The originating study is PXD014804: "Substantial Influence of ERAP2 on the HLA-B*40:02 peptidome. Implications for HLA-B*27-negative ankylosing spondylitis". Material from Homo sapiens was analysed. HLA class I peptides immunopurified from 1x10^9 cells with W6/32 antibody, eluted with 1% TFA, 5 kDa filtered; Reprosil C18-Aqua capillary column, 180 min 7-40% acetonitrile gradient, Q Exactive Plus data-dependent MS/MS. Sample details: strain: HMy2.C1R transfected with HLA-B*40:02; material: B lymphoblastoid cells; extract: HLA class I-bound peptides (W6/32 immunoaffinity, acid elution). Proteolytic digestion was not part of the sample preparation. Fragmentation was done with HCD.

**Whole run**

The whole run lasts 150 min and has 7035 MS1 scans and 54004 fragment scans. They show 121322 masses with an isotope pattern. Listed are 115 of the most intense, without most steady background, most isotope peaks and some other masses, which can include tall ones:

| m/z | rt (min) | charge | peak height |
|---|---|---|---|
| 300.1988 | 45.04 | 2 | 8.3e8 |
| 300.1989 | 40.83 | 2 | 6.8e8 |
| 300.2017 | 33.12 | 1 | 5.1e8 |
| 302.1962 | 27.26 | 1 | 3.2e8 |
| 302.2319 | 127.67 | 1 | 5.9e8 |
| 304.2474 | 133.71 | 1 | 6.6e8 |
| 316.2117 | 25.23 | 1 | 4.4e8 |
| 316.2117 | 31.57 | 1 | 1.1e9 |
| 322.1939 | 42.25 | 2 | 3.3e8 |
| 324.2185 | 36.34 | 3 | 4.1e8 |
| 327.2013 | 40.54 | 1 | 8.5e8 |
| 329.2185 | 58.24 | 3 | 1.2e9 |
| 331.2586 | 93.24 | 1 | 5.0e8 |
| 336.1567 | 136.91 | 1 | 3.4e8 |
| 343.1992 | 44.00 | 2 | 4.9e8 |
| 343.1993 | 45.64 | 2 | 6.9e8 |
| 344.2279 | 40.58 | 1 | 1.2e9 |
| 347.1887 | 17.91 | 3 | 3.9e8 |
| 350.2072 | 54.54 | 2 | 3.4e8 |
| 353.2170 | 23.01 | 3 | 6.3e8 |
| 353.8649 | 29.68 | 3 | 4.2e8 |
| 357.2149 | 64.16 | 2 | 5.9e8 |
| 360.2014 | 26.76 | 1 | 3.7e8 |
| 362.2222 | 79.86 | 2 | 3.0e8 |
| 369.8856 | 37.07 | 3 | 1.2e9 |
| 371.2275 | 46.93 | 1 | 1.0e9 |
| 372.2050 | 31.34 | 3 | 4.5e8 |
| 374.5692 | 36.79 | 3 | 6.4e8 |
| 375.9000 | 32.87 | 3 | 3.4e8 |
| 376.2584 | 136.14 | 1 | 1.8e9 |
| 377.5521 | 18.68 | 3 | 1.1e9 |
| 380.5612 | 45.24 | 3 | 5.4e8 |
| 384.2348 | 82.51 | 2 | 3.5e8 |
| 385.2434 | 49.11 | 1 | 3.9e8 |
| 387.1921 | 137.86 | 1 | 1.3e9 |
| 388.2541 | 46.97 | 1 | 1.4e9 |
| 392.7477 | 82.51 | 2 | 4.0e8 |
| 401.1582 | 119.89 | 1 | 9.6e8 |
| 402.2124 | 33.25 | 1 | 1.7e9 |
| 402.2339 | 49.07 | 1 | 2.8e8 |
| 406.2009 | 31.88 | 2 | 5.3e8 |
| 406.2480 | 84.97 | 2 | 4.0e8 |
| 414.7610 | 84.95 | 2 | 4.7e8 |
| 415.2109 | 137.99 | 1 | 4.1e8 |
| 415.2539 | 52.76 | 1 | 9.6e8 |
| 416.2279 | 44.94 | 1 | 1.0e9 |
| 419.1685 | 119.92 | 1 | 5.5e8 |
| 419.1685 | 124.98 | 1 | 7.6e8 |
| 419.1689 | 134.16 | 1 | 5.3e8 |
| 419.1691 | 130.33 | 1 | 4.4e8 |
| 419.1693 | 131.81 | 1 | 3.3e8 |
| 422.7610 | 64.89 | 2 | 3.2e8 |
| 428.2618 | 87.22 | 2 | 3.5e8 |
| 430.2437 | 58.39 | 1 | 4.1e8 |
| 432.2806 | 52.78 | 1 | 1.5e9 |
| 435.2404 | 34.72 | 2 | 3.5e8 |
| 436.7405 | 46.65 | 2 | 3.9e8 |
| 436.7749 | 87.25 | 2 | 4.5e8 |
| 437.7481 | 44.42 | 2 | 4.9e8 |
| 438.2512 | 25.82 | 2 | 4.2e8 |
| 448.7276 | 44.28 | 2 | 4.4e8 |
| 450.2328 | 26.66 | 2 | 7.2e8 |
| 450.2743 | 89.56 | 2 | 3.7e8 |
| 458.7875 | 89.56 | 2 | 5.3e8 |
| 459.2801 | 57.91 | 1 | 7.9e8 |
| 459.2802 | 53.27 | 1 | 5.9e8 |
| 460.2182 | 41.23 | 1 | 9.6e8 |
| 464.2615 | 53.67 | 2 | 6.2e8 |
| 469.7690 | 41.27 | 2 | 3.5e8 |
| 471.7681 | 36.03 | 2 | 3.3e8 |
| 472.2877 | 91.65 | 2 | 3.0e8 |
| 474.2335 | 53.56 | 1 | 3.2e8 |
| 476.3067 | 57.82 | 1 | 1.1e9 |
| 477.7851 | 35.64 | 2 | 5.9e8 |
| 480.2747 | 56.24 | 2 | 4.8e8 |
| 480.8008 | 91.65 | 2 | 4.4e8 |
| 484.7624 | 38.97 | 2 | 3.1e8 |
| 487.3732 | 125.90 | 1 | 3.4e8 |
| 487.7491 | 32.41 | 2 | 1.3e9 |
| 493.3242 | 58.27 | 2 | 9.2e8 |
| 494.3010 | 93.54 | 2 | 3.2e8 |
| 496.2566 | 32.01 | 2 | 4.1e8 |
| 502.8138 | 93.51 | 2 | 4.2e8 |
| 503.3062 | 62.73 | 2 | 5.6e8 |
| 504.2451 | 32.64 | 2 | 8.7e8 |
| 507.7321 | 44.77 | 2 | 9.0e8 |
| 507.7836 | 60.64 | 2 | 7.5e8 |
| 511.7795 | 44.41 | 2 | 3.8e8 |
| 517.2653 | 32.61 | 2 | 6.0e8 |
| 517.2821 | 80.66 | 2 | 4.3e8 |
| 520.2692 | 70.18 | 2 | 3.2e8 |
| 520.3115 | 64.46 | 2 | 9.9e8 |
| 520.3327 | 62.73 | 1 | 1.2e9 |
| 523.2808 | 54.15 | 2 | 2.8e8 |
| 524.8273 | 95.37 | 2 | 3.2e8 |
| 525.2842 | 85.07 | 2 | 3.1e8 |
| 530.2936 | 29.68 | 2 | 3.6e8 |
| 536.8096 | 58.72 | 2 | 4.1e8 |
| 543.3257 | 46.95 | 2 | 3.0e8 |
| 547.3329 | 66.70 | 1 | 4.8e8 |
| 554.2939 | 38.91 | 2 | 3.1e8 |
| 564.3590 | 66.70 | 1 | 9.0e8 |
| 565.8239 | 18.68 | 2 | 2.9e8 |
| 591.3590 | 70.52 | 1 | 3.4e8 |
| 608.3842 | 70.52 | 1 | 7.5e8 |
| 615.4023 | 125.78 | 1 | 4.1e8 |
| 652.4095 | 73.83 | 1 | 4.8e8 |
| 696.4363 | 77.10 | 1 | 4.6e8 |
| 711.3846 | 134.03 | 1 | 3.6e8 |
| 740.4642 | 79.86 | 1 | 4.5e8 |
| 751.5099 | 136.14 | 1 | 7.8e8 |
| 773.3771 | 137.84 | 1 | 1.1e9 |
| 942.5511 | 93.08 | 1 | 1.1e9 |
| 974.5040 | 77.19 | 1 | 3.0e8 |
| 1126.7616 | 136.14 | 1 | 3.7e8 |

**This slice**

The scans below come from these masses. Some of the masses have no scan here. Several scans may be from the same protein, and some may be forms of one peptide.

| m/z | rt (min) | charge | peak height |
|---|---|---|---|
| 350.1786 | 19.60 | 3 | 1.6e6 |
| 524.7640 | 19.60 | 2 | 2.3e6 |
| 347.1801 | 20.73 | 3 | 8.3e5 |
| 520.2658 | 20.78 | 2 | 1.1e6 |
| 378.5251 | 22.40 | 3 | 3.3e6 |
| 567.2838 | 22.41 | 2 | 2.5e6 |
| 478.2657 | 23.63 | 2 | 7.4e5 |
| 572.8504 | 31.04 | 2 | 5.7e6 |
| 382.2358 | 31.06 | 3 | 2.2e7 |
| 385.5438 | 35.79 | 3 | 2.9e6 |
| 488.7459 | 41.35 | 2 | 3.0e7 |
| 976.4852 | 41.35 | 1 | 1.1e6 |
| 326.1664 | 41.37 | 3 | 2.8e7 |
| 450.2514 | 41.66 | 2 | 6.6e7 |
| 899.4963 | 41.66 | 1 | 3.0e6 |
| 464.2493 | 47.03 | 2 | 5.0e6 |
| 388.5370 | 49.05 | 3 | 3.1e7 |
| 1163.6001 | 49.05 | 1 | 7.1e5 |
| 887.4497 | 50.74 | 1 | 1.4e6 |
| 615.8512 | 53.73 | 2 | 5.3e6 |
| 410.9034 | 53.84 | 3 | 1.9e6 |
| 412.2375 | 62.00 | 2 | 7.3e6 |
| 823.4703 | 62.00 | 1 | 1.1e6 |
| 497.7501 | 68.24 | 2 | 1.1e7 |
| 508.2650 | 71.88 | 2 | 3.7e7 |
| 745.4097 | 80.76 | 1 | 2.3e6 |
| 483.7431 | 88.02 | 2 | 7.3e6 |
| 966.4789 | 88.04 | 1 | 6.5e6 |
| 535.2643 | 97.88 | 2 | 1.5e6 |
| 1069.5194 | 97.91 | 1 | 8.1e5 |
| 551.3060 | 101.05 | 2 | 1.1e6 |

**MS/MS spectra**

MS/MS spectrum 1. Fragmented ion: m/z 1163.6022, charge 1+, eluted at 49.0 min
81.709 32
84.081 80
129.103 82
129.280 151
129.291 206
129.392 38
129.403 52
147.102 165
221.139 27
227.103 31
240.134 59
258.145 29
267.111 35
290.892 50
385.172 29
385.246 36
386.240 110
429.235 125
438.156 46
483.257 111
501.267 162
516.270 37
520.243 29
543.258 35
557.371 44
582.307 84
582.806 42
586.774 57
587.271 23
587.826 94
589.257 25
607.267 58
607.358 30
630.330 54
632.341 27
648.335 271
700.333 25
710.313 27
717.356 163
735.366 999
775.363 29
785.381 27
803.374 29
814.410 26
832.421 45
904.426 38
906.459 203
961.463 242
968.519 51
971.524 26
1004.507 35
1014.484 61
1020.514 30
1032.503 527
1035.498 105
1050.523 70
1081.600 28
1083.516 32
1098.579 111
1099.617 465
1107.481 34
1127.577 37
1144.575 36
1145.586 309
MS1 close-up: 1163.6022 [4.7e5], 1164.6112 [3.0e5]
Best candidate: KEKDFSPEAL - strong
From: Eukaryotic translation initiation factor 3 subunit H (EIF3H, O15372)
Ion assignments: 84.081 is K-NH3 immonium, 227.103 is internal-PE, 258.145 is b2, 385.172 is internal-SPEA, 386.240 is b3, 429.235 is y4, 501.267 is b4, 516.270 is y5, 520.243 is internal-EKDF, 630.330 is b5-H2O, 648.335 is b5, 717.356 is b6-H2O, 735.366 is b6, 814.410 is b7-H2O, 832.421 is b7, 906.459 is y8, 961.463 is b8, 1004.507 is a9, 1014.484 is b9-H2O, 1032.503 is b9, 1035.498 is y9, 1145.586 is precursor-H2O

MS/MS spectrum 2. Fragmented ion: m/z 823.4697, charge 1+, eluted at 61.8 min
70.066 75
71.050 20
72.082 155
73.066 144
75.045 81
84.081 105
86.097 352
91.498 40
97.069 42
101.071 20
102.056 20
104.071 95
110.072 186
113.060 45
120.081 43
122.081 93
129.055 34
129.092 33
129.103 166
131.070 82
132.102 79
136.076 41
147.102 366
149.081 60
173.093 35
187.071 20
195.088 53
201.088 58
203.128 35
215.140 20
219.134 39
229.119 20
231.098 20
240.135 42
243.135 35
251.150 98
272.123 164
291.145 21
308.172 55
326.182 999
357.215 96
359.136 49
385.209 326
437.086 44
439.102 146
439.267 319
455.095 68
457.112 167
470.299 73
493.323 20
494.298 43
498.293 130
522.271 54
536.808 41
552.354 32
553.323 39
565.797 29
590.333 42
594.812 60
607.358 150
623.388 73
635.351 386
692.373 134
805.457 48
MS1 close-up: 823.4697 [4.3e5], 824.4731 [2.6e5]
Best candidate: AEAIIHGL - very strong
From: Telomeric repeat-binding factor 1 (TERF1, P54274)
Ion assignments: 86.097 is L/I immonium, 102.056 is E immonium, 110.072 is H immonium, 132.102 is y1, 173.093 is a2, 195.088 is internal-HG, 201.088 is b2, 251.150 is internal-IH, 272.123 is b3, 308.172 is y3-H2O, 326.182 is y3, 357.215 is a4, 385.209 is b4, 439.267 is y4, 470.299 is a5, 498.293 is b5, 552.354 is y5, 607.358 is a6, 623.388 is y6, 635.351 is b6, 692.373 is b7, 805.457 is precursor-H2O

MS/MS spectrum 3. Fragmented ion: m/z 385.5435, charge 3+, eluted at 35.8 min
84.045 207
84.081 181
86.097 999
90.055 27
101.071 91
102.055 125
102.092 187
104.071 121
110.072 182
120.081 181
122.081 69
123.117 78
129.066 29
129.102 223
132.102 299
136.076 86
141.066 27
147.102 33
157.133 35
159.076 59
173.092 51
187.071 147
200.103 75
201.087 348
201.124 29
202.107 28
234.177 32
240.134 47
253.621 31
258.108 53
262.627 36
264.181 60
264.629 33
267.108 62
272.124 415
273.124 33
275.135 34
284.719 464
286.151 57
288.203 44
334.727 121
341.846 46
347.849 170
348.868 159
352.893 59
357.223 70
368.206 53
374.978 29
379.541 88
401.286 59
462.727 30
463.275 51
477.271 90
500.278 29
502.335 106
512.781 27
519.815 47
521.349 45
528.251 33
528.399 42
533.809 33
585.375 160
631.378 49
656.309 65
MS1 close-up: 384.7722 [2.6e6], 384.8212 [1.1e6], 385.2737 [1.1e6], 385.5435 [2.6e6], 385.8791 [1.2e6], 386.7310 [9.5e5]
Best candidate: HEKEETLRL - very strong
From: Pericentrin (PCNT, O95613)
Ion assignments: 84.045 is E-H2O immonium, 84.081 is K-NH3 immonium, 86.097 is L/I immonium, 102.055 is E immonium, 110.072 is H immonium, 132.102 is y1, 253.621 is b4-H2O^2, 262.627 is b4^2, 267.108 is b2, 288.203 is y2, 379.541 is precursor-H2O^3, 401.286 is y3, 500.278 is y8-H2O^2, 502.335 is y4, 631.378 is y5

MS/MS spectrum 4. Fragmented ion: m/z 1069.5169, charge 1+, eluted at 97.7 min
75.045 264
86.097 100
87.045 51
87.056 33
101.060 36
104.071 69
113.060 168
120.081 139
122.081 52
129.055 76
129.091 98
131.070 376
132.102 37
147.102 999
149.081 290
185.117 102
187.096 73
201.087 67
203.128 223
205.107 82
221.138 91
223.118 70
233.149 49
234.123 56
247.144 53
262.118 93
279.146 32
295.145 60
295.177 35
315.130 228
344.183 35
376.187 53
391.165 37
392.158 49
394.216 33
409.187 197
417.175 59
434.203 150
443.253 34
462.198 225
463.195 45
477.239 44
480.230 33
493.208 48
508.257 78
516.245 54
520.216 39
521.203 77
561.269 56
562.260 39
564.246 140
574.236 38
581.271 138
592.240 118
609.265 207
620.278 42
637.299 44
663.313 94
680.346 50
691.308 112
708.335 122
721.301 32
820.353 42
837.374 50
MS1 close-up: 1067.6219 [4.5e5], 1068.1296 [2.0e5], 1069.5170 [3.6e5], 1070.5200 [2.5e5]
Best candidate: AENFFVETL - very strong
From: FHF complex subunit HOOK-interacting protein 2B (FHIP2B, Q86V87)
Ion assignments: 86.097 is L/I immonium, 87.056 is N immonium, 120.081 is F immonium, 132.102 is y1, 201.087 is b2, 233.149 is y2, 315.130 is b3, 344.183 is y3-H2O, 376.187 is internal-FVE, 394.216 is internal-FFV, 409.187 is internal-NFF, 434.203 is a4, 443.253 is y4-H2O, 462.198 is b4, 508.257 is internal-NFFV, 581.271 is a5, 592.240 is b5-NH3, 609.265 is b5, 691.308 is b6-NH3, 708.335 is b6, 820.353 is b7-NH3, 837.374 is b7

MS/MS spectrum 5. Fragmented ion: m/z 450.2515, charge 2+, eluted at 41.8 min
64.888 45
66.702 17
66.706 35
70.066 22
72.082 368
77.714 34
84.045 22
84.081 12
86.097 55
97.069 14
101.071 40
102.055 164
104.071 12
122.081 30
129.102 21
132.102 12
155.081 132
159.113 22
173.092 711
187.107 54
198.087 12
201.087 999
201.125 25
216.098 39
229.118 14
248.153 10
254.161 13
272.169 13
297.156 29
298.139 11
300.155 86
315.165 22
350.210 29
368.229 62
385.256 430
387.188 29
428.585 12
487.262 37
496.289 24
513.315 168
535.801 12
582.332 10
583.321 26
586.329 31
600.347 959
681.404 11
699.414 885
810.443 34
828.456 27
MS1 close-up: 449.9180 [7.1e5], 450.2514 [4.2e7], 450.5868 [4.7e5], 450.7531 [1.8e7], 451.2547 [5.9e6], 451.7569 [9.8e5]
Best candidate: AEVSQPRL - very strong
From: Ubiquitin-like modifier-activating enzyme 1 (UBA1, P22314)
Ion assignments: 70.066 is P immonium, 72.082 is V immonium, 84.045 is E-H2O immonium, 86.097 is L/I immonium, 101.071 is Q immonium, 102.055 is E immonium, 132.102 is y1, 159.113 is internal-VS-CO, 173.092 is a2, 187.107 is internal-VS, 198.087 is internal-SQ-H2O, 201.087 is b2, 201.125 is internal-EV-CO, 216.098 is internal-SQ, 229.118 is internal-EV, 254.161 is internal-PR, 297.156 is internal-VSQ-H2O, 300.155 is b3, 315.165 is internal-VSQ, 350.210 is y6^2, 368.229 is y3-NH3, 385.256 is y3, 387.188 is b4, 496.289 is y4-NH3, 513.315 is y4, 582.332 is y5-H2O, 583.321 is y5-NH3, 600.347 is y5, 681.404 is y6-H2O, 699.414 is y6, 810.443 is y7-H2O, 828.456 is y7

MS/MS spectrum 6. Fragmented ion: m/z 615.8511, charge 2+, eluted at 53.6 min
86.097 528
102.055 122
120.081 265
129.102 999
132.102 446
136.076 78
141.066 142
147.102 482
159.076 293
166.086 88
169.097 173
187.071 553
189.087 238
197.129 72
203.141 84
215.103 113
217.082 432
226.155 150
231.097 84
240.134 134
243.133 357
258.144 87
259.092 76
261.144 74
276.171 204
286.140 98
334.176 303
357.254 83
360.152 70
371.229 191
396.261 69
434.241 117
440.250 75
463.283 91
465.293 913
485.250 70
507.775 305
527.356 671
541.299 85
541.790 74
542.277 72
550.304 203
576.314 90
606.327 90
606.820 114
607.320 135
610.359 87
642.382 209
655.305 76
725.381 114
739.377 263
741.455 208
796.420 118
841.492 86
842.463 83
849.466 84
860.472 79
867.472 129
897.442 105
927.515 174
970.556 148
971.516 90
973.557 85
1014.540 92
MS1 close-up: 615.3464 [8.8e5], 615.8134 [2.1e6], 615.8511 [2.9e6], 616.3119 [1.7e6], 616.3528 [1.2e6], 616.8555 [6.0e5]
Best candidate: KEIKQLTEEL - strong
From: Basic leucine zipper transcriptional factor ATF-like (BATF, Q16520)
Ion assignments: 86.097 is L/I immonium, 102.055 is E immonium, 132.102 is y1, 240.134 is b2-H2O, 243.133 is y2-H2O, 258.144 is b2, 261.144 is y2, 371.229 is b3, 541.299 is b9-H2O^2, 541.790 is b9-NH3^2, 550.304 is b9^2, 610.359 is b5-NH3, 842.463 is y7-H2O, 860.472 is y7, 970.556 is b8, 973.557 is y8

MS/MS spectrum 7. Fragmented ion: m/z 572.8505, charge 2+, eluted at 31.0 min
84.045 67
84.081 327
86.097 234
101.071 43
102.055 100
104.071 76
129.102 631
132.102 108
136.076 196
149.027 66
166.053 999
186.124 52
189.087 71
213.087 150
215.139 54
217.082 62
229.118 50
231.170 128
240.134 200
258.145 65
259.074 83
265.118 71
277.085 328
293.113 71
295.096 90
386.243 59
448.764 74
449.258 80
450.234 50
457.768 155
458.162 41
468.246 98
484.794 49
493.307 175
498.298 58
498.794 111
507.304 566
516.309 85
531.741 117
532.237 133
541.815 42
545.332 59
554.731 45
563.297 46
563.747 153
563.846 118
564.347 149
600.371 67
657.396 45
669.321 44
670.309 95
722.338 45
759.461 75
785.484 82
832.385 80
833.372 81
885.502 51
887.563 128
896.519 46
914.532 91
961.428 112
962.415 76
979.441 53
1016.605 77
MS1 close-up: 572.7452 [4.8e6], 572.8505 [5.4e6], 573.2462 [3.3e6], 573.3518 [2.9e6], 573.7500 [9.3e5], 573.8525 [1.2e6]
Best candidate: KEKTLGKEVL - very strong
From: Gamma-taxilin (TXLNG, Q9NUQ3)
Ion assignments: 84.045 is E-H2O immonium, 84.081 is K-NH3 immonium, 86.097 is L/I immonium, 102.055 is E immonium, 132.102 is y1, 231.170 is y2, 240.134 is b2-H2O, 258.145 is b2, 386.243 is b3, 448.764 is b8-H2O^2, 449.258 is b8-NH3^2, 457.768 is b8^2, 498.298 is b9-H2O^2, 498.794 is b9-NH3^2, 507.304 is b9^2, 545.332 is y5, 563.846 is precursor-H2O^2, 564.347 is precursor-H2O^2 iso1, 600.371 is b5, 657.396 is b6, 759.461 is y7, 785.484 is b7, 887.563 is y8, 896.519 is b8-H2O, 914.532 is b8, 1016.605 is y9

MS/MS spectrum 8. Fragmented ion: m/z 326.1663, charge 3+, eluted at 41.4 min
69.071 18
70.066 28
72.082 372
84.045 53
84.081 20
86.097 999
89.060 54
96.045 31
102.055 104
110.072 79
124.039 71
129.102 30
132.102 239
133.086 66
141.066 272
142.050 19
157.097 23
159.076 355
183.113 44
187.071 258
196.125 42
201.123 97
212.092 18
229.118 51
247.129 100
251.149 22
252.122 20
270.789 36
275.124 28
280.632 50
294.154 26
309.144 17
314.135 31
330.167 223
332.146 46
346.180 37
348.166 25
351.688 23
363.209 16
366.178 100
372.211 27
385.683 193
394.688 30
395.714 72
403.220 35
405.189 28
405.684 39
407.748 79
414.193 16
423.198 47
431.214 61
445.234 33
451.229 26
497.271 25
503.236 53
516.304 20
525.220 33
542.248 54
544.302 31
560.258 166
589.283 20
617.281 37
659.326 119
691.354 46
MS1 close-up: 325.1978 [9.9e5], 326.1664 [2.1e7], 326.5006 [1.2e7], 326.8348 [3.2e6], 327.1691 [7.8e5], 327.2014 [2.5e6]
Best candidate: GEVGHHIDL - very strong
From: Cullin-associated NEDD8-dissociated protein 1 (CAND1, Q86VP6)
Ion assignments: 72.082 is V immonium, 84.045 is E-H2O immonium, 86.097 is L/I immonium, 102.055 is E immonium, 110.072 is H immonium, 129.102 is internal-VG-CO, 132.102 is y1, 157.097 is internal-VG, 159.076 is a2, 187.071 is b2, 229.118 is y2-H2O, 247.129 is y2, 251.149 is internal-HI, 275.124 is internal-HH, 294.154 is internal-VGH, 309.144 is b6^2, 332.146 is internal-GHH, 346.180 is y6^2, 366.178 is internal-HID, 395.714 is y7^2, 414.193 is b8-H2O^2, 423.198 is b8^2, 431.214 is internal-VGHH, 445.234 is internal-GHHI, 451.229 is y8-H2O^2, 497.271 is y4, 503.236 is internal-HHID, 589.283 is a6, 617.281 is b6, 691.354 is y6

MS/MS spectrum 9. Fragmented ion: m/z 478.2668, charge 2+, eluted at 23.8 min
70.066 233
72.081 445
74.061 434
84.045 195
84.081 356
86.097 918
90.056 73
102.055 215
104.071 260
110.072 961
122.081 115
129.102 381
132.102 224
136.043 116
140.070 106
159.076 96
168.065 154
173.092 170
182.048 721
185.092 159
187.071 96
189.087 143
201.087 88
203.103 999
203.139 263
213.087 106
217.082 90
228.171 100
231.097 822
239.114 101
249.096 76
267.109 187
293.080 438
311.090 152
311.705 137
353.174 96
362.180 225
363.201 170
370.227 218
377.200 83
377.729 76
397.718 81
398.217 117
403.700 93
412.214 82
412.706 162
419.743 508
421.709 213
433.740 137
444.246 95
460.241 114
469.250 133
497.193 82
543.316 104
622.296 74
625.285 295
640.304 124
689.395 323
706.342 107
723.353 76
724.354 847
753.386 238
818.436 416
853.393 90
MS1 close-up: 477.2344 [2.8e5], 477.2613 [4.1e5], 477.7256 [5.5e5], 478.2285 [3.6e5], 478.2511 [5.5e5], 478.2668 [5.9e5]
Best candidate: SEHSKAILA - strong
From: Gamma-taxilin (TXLNG, Q9NUQ3)
Ion assignments: 84.045 is E-H2O immonium, 84.081 is K-NH3 immonium, 86.097 is L/I immonium, 90.056 is y1, 102.055 is E immonium, 110.072 is H immonium, 189.087 is a2, 203.139 is y2, 217.082 is b2, 370.227 is y7^2, 377.200 is b7^2, 433.740 is b8^2, 622.296 is b6-H2O, 640.304 is b6, 753.386 is b7

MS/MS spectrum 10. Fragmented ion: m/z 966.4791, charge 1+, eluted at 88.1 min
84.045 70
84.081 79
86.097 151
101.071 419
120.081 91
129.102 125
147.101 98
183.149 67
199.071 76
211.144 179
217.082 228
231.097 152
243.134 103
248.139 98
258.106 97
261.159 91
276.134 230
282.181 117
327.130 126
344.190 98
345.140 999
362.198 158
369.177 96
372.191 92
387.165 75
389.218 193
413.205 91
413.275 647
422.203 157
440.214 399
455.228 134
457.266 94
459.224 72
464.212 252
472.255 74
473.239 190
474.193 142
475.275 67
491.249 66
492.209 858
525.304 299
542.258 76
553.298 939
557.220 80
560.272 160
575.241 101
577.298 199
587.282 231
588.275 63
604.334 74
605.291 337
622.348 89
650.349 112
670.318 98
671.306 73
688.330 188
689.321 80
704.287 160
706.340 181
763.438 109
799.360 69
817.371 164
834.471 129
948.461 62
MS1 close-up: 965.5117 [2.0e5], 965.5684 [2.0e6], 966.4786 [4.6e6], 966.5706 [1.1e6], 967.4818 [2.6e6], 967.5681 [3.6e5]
Best candidate: SEQFLTEL - very strong
From: Signal recognition particle 14 kDa protein (SRP14, P37108)
Ion assignments: 84.045 is E-H2O immonium, 86.097 is L/I immonium, 101.071 is Q immonium, 120.081 is F immonium, 217.082 is b2, 243.134 is y2-H2O, 345.140 is b3, 389.218 is internal-QFL, 457.266 is y4-H2O, 464.212 is a4, 474.193 is b4-H2O, 475.275 is y4, 491.249 is internal-FLTE, 492.209 is b4, 577.298 is a5, 587.282 is b5-H2O, 604.334 is y5-H2O, 605.291 is b5, 622.348 is y5, 688.330 is b6-H2O, 706.340 is b6, 817.371 is b7-H2O, 948.461 is precursor-H2O

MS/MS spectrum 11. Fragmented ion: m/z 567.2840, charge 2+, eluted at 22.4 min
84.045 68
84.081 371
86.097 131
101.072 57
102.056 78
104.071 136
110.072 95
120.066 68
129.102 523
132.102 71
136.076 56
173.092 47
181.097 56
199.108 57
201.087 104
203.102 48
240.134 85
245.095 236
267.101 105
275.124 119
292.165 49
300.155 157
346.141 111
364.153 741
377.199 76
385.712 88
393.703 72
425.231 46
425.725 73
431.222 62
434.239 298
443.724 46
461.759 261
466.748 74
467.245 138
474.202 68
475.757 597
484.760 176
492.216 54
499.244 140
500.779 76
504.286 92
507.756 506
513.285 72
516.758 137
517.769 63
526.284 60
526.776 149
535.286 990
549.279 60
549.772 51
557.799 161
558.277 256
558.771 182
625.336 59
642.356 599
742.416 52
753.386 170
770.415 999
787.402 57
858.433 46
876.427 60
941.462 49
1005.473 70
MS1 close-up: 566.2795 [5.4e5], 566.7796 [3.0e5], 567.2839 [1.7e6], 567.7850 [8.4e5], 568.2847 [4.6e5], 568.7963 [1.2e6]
Best candidate: KERLDQPM(ox)T - very strong
From: Ubiquitin-like modifier-activating enzyme 1 (UBA1, P22314)
Ion assignments: 84.045 is E-H2O immonium, 84.081 is K-NH3 immonium, 86.097 is L/I immonium, 101.072 is Q immonium, 102.056 is y1-H2O, 120.066 is y1, 203.102 is y2-CH4SO, 240.134 is b2-H2O, 245.095 is internal-PM(ox), 267.101 is y2, 300.155 is y3-CH4SO, 346.141 is y3-H2O, 364.153 is y3, 377.199 is b6-NH3^2, 385.712 is b6^2, 425.231 is b7-H2O^2, 425.725 is b7-NH3^2, 434.239 is b7^2, 474.202 is y4-H2O, 492.216 is y4, 499.244 is b8-NH3^2, 507.756 is b8^2, 535.286 is precursor-CH4SO^2, 558.277 is precursor-H2O^2, 558.771 is precursor-NH3^2, 625.336 is b5-NH3, 642.356 is b5, 753.386 is b6-NH3, 770.415 is b6, 876.427 is y7, 1005.473 is y8

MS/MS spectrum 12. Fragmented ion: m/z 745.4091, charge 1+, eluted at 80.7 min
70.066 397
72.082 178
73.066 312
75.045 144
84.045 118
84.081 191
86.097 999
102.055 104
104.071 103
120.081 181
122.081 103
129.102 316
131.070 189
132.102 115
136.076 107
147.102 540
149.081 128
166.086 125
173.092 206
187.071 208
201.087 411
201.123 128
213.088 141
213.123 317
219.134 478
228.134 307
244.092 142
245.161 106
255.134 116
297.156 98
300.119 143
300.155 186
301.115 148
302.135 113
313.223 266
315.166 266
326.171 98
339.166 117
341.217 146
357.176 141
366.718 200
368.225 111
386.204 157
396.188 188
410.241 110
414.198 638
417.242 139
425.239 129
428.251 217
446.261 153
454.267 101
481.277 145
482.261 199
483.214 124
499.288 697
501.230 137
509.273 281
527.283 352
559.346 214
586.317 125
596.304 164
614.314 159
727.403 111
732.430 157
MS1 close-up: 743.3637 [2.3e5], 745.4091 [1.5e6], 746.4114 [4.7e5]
Best candidate: GEIGGLSL - very strong
From: Scavenger receptor class F member 2 (SCARF2, Q96GP6)
Ion assignments: 84.045 is E-H2O immonium, 86.097 is L/I immonium, 102.055 is E immonium, 132.102 is y1, 187.071 is b2, 201.123 is y2-H2O, 219.134 is y2, 228.134 is internal-IGG, 300.155 is b3, 315.166 is internal-GGLS, 339.166 is b4-H2O, 341.217 is internal-IGGL, 357.176 is b4, 386.204 is a5, 396.188 is b5-H2O, 414.198 is b5, 428.251 is y5-H2O, 446.261 is y5, 499.288 is a6, 509.273 is b6-H2O, 527.283 is b6, 559.346 is y6, 586.317 is a7, 596.304 is b7-H2O, 614.314 is b7, 727.403 is precursor-H2O

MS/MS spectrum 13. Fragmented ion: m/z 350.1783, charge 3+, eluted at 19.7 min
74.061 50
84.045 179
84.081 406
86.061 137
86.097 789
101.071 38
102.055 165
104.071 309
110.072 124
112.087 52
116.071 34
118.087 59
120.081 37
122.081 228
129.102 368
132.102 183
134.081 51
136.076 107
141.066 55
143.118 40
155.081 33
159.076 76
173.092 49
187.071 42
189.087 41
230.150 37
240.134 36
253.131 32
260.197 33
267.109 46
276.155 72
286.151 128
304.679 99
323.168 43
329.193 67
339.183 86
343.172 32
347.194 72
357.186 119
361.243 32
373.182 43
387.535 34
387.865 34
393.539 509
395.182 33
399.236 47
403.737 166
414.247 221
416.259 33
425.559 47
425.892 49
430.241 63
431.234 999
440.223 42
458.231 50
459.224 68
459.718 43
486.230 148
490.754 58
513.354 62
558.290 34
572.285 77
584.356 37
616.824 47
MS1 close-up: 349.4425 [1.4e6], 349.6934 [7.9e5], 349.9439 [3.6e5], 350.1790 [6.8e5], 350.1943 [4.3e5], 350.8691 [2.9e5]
Best candidate: REAEM(ox)RQL - very strong
From: Pericentrin (PCNT, O95613)
Ion assignments: 84.045 is E-H2O immonium, 86.097 is L/I immonium, 101.071 is Q immonium, 102.055 is E immonium, 112.087 is R-NH3 immonium, 132.102 is y1, 286.151 is b2, 329.193 is a3, 339.183 is b3-H2O, 357.186 is b3, 373.182 is y6-H2O^2, 395.182 is b6^2, 399.236 is y3-NH3, 416.259 is y3, 458.231 is a4, 459.224 is b7^2, 486.230 is b4

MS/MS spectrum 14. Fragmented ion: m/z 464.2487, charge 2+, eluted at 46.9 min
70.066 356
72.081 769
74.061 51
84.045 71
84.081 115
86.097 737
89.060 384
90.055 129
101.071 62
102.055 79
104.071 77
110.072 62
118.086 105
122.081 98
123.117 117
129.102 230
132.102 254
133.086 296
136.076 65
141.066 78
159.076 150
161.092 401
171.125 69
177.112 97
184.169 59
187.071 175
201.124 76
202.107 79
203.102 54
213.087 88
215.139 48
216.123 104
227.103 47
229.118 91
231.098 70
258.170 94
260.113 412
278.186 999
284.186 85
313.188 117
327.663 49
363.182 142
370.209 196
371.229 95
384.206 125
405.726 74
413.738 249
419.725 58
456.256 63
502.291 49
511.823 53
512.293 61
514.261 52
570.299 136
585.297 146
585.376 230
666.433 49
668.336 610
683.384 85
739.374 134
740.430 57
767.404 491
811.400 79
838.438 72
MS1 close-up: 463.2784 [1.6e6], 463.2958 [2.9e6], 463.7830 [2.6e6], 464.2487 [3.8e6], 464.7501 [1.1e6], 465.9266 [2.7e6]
Best candidate: GERIPDVAA - very strong
From: Renin receptor (ATP6AP2, O75787)
Ion assignments: 70.066 is P immonium, 72.081 is V immonium, 84.045 is E-H2O immonium, 86.097 is L/I immonium, 90.055 is y1, 102.055 is E immonium, 159.076 is a2, 161.092 is y2, 187.071 is b2, 384.206 is b7^2, 419.725 is b8^2, 456.256 is b4, 668.336 is b6, 767.404 is b7, 838.438 is b8

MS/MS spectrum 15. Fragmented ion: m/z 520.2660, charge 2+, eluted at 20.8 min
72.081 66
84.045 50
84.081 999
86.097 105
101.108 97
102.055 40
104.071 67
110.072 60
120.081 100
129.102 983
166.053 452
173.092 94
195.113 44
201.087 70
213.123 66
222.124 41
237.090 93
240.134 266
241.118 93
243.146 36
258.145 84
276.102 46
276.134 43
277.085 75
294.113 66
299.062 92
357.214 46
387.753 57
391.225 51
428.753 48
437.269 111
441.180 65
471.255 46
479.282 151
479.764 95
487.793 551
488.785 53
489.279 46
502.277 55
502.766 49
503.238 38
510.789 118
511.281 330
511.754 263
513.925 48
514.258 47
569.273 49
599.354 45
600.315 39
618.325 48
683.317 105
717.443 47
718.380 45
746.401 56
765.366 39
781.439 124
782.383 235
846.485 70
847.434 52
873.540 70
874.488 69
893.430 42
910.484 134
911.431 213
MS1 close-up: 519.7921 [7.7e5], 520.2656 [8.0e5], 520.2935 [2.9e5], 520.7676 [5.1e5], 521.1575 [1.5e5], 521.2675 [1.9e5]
Best candidate: KEVNKFQM(ox) - very strong
From: Signal recognition particle 14 kDa protein (SRP14, P37108)
Ion assignments: 72.081 is V immonium, 84.045 is E-H2O immonium, 84.081 is K-NH3 immonium, 101.108 is a1, 102.055 is E immonium, 120.081 is F immonium, 166.053 is y1, 240.134 is b2-H2O, 241.118 is b2-NH3, 258.145 is b2, 276.102 is y2-H2O, 277.085 is y2-NH3, 294.113 is y2, 357.214 is b3, 441.180 is y3, 471.255 is b4, 489.279 is internal-VNKF, 511.754 is precursor-NH3^2, 569.273 is y4, 599.354 is b5, 683.317 is y5, 765.366 is y6-NH3, 782.383 is y6, 846.485 is a7, 847.434 is y7-CH4SO, 874.488 is b7, 893.430 is y7-H2O, 911.431 is y7

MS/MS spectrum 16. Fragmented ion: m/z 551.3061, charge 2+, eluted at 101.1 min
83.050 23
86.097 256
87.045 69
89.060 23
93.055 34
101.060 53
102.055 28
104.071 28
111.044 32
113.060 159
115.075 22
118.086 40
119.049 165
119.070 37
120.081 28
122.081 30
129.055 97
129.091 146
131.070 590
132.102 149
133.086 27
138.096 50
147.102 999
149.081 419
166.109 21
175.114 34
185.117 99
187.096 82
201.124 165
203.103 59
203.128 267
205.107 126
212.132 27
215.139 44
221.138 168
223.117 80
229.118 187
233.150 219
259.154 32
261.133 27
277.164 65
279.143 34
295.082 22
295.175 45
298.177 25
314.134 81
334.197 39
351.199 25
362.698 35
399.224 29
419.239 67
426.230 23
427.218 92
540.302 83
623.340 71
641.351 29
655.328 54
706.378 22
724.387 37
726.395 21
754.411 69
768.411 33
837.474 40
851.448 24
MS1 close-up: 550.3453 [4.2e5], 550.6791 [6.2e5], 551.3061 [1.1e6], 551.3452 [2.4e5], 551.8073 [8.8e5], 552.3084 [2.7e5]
Best candidate: VEPTDLLTTL - very strong
From: Patatin-like phospholipase domain-containing protein 2 (PNPLA2, Q96AD5)
Ion assignments: 86.097 is L/I immonium, 102.055 is E immonium, 132.102 is y1, 201.124 is a2, 215.139 is y2-H2O, 229.118 is b2, 233.150 is y2, 298.177 is a3, 314.134 is internal-PTD, 334.197 is y3, 399.224 is a4, 427.218 is b4, 540.302 is internal-PTDLL, 641.351 is internal-PTDLLT, 655.328 is b6, 768.411 is b7, 851.448 is b8-H2O

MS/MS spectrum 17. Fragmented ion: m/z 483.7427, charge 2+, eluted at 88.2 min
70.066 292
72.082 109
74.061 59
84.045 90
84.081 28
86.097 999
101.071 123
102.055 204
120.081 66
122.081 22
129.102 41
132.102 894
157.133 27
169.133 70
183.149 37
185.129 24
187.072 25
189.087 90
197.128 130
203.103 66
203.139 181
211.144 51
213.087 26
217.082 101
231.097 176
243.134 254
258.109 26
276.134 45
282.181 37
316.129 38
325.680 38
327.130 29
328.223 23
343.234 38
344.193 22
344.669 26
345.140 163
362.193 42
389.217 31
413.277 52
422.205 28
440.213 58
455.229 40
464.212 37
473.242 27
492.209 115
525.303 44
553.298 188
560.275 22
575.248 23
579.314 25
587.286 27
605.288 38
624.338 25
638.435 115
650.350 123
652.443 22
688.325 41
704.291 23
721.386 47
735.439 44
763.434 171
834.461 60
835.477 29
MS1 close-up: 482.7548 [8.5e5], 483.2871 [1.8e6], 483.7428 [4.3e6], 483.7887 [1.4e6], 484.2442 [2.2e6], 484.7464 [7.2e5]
The same neutral mass as scan 10, in a different charge state and at about the same time. Recurring here: scan 10's b2, b3, b4 and b5.
Best candidate: SEQFLTEL - strong
From: Signal recognition particle 14 kDa protein (SRP14, P37108)
Ion assignments: 74.061 is T immonium, 84.045 is E-H2O immonium, 86.097 is L/I immonium, 101.071 is Q immonium, 102.055 is E immonium, 120.081 is F immonium, 132.102 is y1, 189.087 is a2, 203.103 is internal-TE-CO, 213.087 is internal-TE-H2O, 217.082 is b2, 231.097 is internal-TE, 243.134 is y2-H2O, 258.109 is internal-EQ, 276.134 is internal-QF, 327.130 is b3-H2O, 345.140 is b3, 362.193 is y3, 389.217 is internal-QFL, 464.212 is a4, 492.209 is b4, 587.286 is b5-H2O, 605.288 is b5, 688.325 is b6-H2O

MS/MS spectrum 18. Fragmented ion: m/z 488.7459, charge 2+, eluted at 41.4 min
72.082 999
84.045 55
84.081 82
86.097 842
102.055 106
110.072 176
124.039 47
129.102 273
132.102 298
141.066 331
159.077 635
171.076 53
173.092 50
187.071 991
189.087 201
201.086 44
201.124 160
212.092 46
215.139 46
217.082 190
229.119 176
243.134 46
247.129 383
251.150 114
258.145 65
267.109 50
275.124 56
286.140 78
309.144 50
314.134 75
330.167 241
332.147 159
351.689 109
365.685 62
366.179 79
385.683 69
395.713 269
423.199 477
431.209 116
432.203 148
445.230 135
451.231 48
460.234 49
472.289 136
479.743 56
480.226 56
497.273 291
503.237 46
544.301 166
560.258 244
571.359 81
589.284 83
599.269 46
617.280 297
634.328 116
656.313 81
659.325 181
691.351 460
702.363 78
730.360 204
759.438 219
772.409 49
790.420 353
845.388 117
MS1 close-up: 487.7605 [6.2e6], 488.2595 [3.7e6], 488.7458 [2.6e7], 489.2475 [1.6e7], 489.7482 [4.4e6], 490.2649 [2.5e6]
The same neutral mass as scan 8, at another charge and at about the same time. Shared peaks include scan 8's b6, b6^2, b8^2, y1, y2, y4, y6 and y7^2.
Best candidate: GEVGHHIDL - very strong
From: Cullin-associated NEDD8-dissociated protein 1 (CAND1, Q86VP6)
Ion assignments: 72.082 is V immonium, 84.045 is E-H2O immonium, 86.097 is L/I immonium, 102.055 is E immonium, 110.072 is H immonium, 132.102 is y1, 159.077 is a2, 187.071 is b2, 229.119 is y2-H2O, 247.129 is y2, 251.150 is internal-HI, 258.145 is a3, 275.124 is internal-HH, 286.140 is b3, 309.144 is b6^2, 332.147 is internal-GHH, 365.685 is b7^2, 366.179 is internal-HID, 395.713 is y7^2, 423.199 is b8^2, 445.230 is internal-GHHI, 451.231 is y8-H2O^2, 460.234 is y8^2, 479.743 is precursor-H2O^2, 497.273 is y4, 503.237 is internal-HHID, 589.284 is a6, 599.269 is b6-H2O, 617.280 is b6, 634.328 is y5, 691.351 is y6, 702.363 is a7, 730.360 is b7, 772.409 is y7-H2O, 790.420 is y7, 845.388 is b8

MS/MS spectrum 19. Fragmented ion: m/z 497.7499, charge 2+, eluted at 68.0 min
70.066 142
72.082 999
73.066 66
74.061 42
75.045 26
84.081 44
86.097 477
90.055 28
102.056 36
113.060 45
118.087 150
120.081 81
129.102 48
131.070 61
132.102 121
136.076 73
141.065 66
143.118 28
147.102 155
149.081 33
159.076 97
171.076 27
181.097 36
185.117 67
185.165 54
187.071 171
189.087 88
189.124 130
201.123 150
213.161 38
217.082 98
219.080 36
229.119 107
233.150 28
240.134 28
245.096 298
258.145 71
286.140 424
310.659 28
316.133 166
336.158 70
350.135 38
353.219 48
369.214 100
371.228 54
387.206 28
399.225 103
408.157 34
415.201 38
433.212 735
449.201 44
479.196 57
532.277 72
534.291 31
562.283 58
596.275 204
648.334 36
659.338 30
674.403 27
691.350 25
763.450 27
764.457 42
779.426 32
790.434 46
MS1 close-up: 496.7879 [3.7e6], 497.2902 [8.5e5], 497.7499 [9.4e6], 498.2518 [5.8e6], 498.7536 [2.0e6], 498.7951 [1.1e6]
Best candidate: ADVIYPM(ox)AV - very strong
From: mRNA export factor RAE1 (RAE1, P78406)
Ion assignments: 70.066 is P immonium, 72.082 is V immonium, 86.097 is L/I immonium, 118.087 is y1, 136.076 is Y immonium, 159.076 is a2, 185.165 is internal-VI-CO, 187.071 is b2, 189.124 is y2, 213.161 is internal-VI, 219.080 is internal-M(ox)A, 245.096 is internal-PM(ox), 258.145 is a3, 286.140 is b3, 316.133 is internal-PM(ox)A, 336.158 is y3, 369.214 is y4-CH4SO, 371.228 is a4, 399.225 is b4, 408.157 is internal-YPM(ox), 415.201 is y4-H2O, 433.212 is y4, 479.196 is internal-YPM(ox)A, 532.277 is y5-CH4SO, 534.291 is a5, 562.283 is b5, 596.275 is y5, 659.338 is b6

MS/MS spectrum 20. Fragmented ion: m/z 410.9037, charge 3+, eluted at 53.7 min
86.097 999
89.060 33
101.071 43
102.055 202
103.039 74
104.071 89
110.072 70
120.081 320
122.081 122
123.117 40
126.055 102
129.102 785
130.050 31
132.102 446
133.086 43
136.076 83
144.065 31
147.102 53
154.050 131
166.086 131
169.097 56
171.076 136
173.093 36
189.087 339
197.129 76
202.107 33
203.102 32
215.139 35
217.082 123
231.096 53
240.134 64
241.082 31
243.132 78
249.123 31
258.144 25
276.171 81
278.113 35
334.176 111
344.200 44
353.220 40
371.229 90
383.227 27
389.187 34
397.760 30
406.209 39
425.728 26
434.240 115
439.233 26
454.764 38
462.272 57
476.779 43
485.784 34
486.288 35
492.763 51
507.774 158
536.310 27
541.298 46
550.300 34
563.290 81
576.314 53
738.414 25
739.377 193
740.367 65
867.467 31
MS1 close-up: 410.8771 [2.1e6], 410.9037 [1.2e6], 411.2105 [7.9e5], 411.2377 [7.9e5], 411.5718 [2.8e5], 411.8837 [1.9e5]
Same neutral mass as scan 6, at another charge and at about the same time. Shared peaks include scan 6's b2, b3, b9^2 and y1.
Best candidate: KEIKQLTEEL - strong
From: Basic leucine zipper transcriptional factor ATF-like (BATF, Q16520)
Ion assignments: 86.097 is L/I immonium, 101.071 is Q immonium, 102.055 is E immonium, 132.102 is y1, 240.134 is b2-H2O, 243.132 is y2-H2O, 258.144 is b2, 353.220 is b3-H2O, 371.229 is b3, 476.779 is b8-H2O^2, 485.784 is b8^2, 486.288 is b8^2 iso1, 541.298 is b9-H2O^2, 550.300 is b9^2
Probably mixed in: SEFKYNKPAF (3+, m/z 410.88): 166.086 is y1, 217.082 is b2, 334.176 is y3, 462.272 is y4, 576.314 is y5, 739.377 is y6, 867.467 is y7

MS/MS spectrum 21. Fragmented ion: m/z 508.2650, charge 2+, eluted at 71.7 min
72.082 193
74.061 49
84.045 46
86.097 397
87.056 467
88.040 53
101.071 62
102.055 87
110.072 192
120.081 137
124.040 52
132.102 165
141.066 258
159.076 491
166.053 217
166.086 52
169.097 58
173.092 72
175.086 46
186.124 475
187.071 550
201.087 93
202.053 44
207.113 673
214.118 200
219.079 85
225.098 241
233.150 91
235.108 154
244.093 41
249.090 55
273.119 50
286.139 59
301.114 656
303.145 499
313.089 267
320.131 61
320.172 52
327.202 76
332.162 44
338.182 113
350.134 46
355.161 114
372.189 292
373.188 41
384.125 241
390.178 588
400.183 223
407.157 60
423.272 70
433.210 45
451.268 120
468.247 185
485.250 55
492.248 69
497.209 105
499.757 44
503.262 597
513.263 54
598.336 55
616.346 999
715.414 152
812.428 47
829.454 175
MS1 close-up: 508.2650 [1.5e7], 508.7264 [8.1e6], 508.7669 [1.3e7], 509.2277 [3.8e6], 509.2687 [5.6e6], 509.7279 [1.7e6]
Best candidate: GENVIISHF - very strong
From: Patatin-like phospholipase domain-containing protein 2 (PNPLA2, Q96AD5)
Ion assignments: 72.082 is V immonium, 84.045 is E-H2O immonium, 86.097 is L/I immonium, 87.056 is N immonium, 102.055 is E immonium, 110.072 is H immonium, 120.081 is F immonium, 159.076 is a2, 166.086 is y1, 186.124 is internal-NV-CO, 187.071 is b2, 214.118 is internal-NV, 225.098 is internal-SH, 244.093 is internal-EN, 273.119 is a3, 301.114 is b3, 303.145 is y2, 320.172 is internal-ISH-H2O, 327.202 is internal-NVI, 338.182 is internal-ISH, 372.189 is a4, 390.178 is y3, 400.183 is b4, 451.268 is internal-IISH, 485.250 is y4-H2O, 503.262 is y4, 513.263 is b5, 598.336 is y5-H2O, 616.346 is y5, 715.414 is y6, 812.428 is y7-NH3, 829.454 is y7

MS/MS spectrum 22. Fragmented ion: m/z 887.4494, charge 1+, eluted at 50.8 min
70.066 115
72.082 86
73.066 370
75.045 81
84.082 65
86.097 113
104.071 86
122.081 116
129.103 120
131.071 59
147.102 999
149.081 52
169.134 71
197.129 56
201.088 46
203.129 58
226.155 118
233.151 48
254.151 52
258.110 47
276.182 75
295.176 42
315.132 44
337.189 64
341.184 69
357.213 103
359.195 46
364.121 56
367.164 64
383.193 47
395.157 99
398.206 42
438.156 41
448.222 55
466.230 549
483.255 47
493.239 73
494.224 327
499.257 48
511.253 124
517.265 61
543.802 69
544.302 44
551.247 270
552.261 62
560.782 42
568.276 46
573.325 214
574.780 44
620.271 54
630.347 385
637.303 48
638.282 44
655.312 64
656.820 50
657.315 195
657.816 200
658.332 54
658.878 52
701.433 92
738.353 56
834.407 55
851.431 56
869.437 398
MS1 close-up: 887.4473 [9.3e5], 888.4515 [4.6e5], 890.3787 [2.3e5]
Best candidate: QEGPVGSTL - very strong
From: Myotubularin-related protein 5 (SBF1, O95248)
Ion assignments: 70.066 is P immonium, 72.082 is V immonium, 86.097 is L/I immonium, 233.151 is y2, 254.151 is internal-GPV, 258.110 is b2, 315.132 is b3, 341.184 is internal-PVGS, 359.195 is y4-H2O, 383.193 is internal-EGPV, 395.157 is b4-NH3, 493.239 is b5-H2O, 494.224 is b5-NH3, 511.253 is b5, 551.247 is b6-NH3, 568.276 is b6, 573.325 is y6, 630.347 is y7, 637.303 is b7-H2O, 638.282 is b7-NH3, 655.312 is b7, 738.353 is b8-H2O, 869.437 is precursor-H2O

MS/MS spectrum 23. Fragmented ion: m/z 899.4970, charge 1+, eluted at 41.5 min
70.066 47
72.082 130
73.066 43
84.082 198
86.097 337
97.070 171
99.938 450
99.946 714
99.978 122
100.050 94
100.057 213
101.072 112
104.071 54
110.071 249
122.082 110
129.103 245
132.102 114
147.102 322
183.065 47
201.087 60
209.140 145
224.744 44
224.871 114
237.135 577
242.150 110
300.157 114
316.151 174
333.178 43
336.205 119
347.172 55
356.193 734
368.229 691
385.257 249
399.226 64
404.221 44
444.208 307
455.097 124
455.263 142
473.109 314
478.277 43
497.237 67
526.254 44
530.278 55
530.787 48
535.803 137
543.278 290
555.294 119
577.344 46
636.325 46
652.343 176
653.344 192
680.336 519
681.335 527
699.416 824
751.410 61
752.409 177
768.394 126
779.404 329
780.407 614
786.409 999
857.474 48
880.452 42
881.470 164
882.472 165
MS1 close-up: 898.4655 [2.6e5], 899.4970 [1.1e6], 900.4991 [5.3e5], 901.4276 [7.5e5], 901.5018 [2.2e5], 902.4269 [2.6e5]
Same neutral mass as scan 5, at another charge and at about the same time. Shared peaks include scan 5's b2, b3, y1, y3 and y6.
Best candidate: AEVSQPRL - very strong
From: Ubiquitin-like modifier-activating enzyme 1 (UBA1, P22314)
Ion assignments: 70.066 is P immonium, 72.082 is V immonium, 86.097 is L/I immonium, 101.072 is Q immonium, 132.102 is y1, 201.087 is b2, 300.157 is b3, 385.257 is y3, 497.237 is b5-H2O, 699.416 is y6, 882.472 is precursor-NH3
Probably mixed in: SDIQVHVT (1+, m/z 898.46): 316.151 is b3, 356.193 is y3, 444.208 is b4, 455.263 is y4, 543.278 is b5, 680.336 is b6, 779.404 is b7

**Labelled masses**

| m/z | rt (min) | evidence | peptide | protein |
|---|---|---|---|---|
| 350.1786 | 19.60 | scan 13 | REAEM(ox)RQL | PCNT |
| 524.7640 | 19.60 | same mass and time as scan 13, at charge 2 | REAEM(ox)RQL | PCNT |
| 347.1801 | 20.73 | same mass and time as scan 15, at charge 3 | KEVNKFQM(ox) | SRP14 |
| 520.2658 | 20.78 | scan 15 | KEVNKFQM(ox) | SRP14 |
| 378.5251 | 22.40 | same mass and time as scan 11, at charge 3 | KERLDQPM(ox)T | UBA1 |
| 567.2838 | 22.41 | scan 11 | KERLDQPM(ox)T | UBA1 |
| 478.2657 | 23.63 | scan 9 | SEHSKAILA | TXLNG |
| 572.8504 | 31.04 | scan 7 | KEKTLGKEVL | TXLNG |
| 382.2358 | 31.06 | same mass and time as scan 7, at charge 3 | KEKTLGKEVL | TXLNG |
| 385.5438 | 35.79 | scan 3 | HEKEETLRL | PCNT |
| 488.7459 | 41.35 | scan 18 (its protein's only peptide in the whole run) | GEVGHHIDL | CAND1 (rests on one peptide) |
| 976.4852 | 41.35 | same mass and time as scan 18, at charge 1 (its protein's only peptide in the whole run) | GEVGHHIDL | CAND1 (rests on one peptide) |
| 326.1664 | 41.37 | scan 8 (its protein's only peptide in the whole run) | GEVGHHIDL | CAND1 (rests on one peptide) |
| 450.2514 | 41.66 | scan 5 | AEVSQPRL | UBA1 |
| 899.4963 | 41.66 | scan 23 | AEVSQPRL | UBA1 |
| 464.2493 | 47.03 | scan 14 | GERIPDVAA | ATP6AP2 |
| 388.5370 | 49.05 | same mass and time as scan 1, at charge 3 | KEKDFSPEAL | EIF3H |
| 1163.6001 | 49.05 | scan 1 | KEKDFSPEAL | EIF3H |
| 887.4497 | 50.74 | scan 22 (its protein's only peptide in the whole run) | QEGPVGSTL | SBF1 (rests on one peptide) |
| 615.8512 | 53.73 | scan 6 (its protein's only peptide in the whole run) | KEIKQLTEEL | BATF (rests on one peptide) |
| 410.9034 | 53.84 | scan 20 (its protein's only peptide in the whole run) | KEIKQLTEEL | BATF (rests on one peptide) |
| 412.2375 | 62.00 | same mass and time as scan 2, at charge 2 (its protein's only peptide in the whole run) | AEAIIHGL | TERF1 (rests on one peptide) |
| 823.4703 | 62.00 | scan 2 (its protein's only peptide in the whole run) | AEAIIHGL | TERF1 (rests on one peptide) |
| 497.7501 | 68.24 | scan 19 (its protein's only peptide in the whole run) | ADVIYPM(ox)AV | RAE1 (rests on one peptide) |
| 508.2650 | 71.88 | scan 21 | GENVIISHF | PNPLA2 |
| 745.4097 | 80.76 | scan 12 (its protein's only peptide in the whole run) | GEIGGLSL | SCARF2 (rests on one peptide) |
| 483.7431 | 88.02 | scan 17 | SEQFLTEL | SRP14 |
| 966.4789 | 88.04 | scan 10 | SEQFLTEL | SRP14 |
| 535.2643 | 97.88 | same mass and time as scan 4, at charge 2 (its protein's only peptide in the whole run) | AENFFVETL | FHIP2B (rests on one peptide) |
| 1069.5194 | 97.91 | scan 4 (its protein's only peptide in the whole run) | AENFFVETL | FHIP2B (rests on one peptide) |
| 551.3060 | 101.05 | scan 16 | VEPTDLLTTL | PNPLA2 |

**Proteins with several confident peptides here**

- Scans 3 and 13: 2 peptides of Pericentrin (PCNT, O95613). These scans cover residues 792-799 and 1067-1075 of its 3336 residues.
- Scans 5, 11 and 23: 2 peptides of Ubiquitin-like modifier-activating enzyme 1 (UBA1, P22314). These scans cover residues 128-135 and 1008-1016 of its 1058 residues.
- Scans 7 and 9: 2 peptides of Gamma-taxilin (TXLNG, Q9NUQ3). These scans cover residues 131-140 and 196-204 of its 528 residues.
- Scans 10, 15 and 17: 2 peptides of Signal recognition particle 14 kDa protein (SRP14, P37108). These scans cover residues 6-13 and 74-81 of its 136 residues.
- Scans 16 and 21: 2 peptides of Patatin-like phospholipase domain-containing protein 2 (PNPLA2, Q96AD5). These scans cover residues 124-132 and 313-322 of its 504 residues.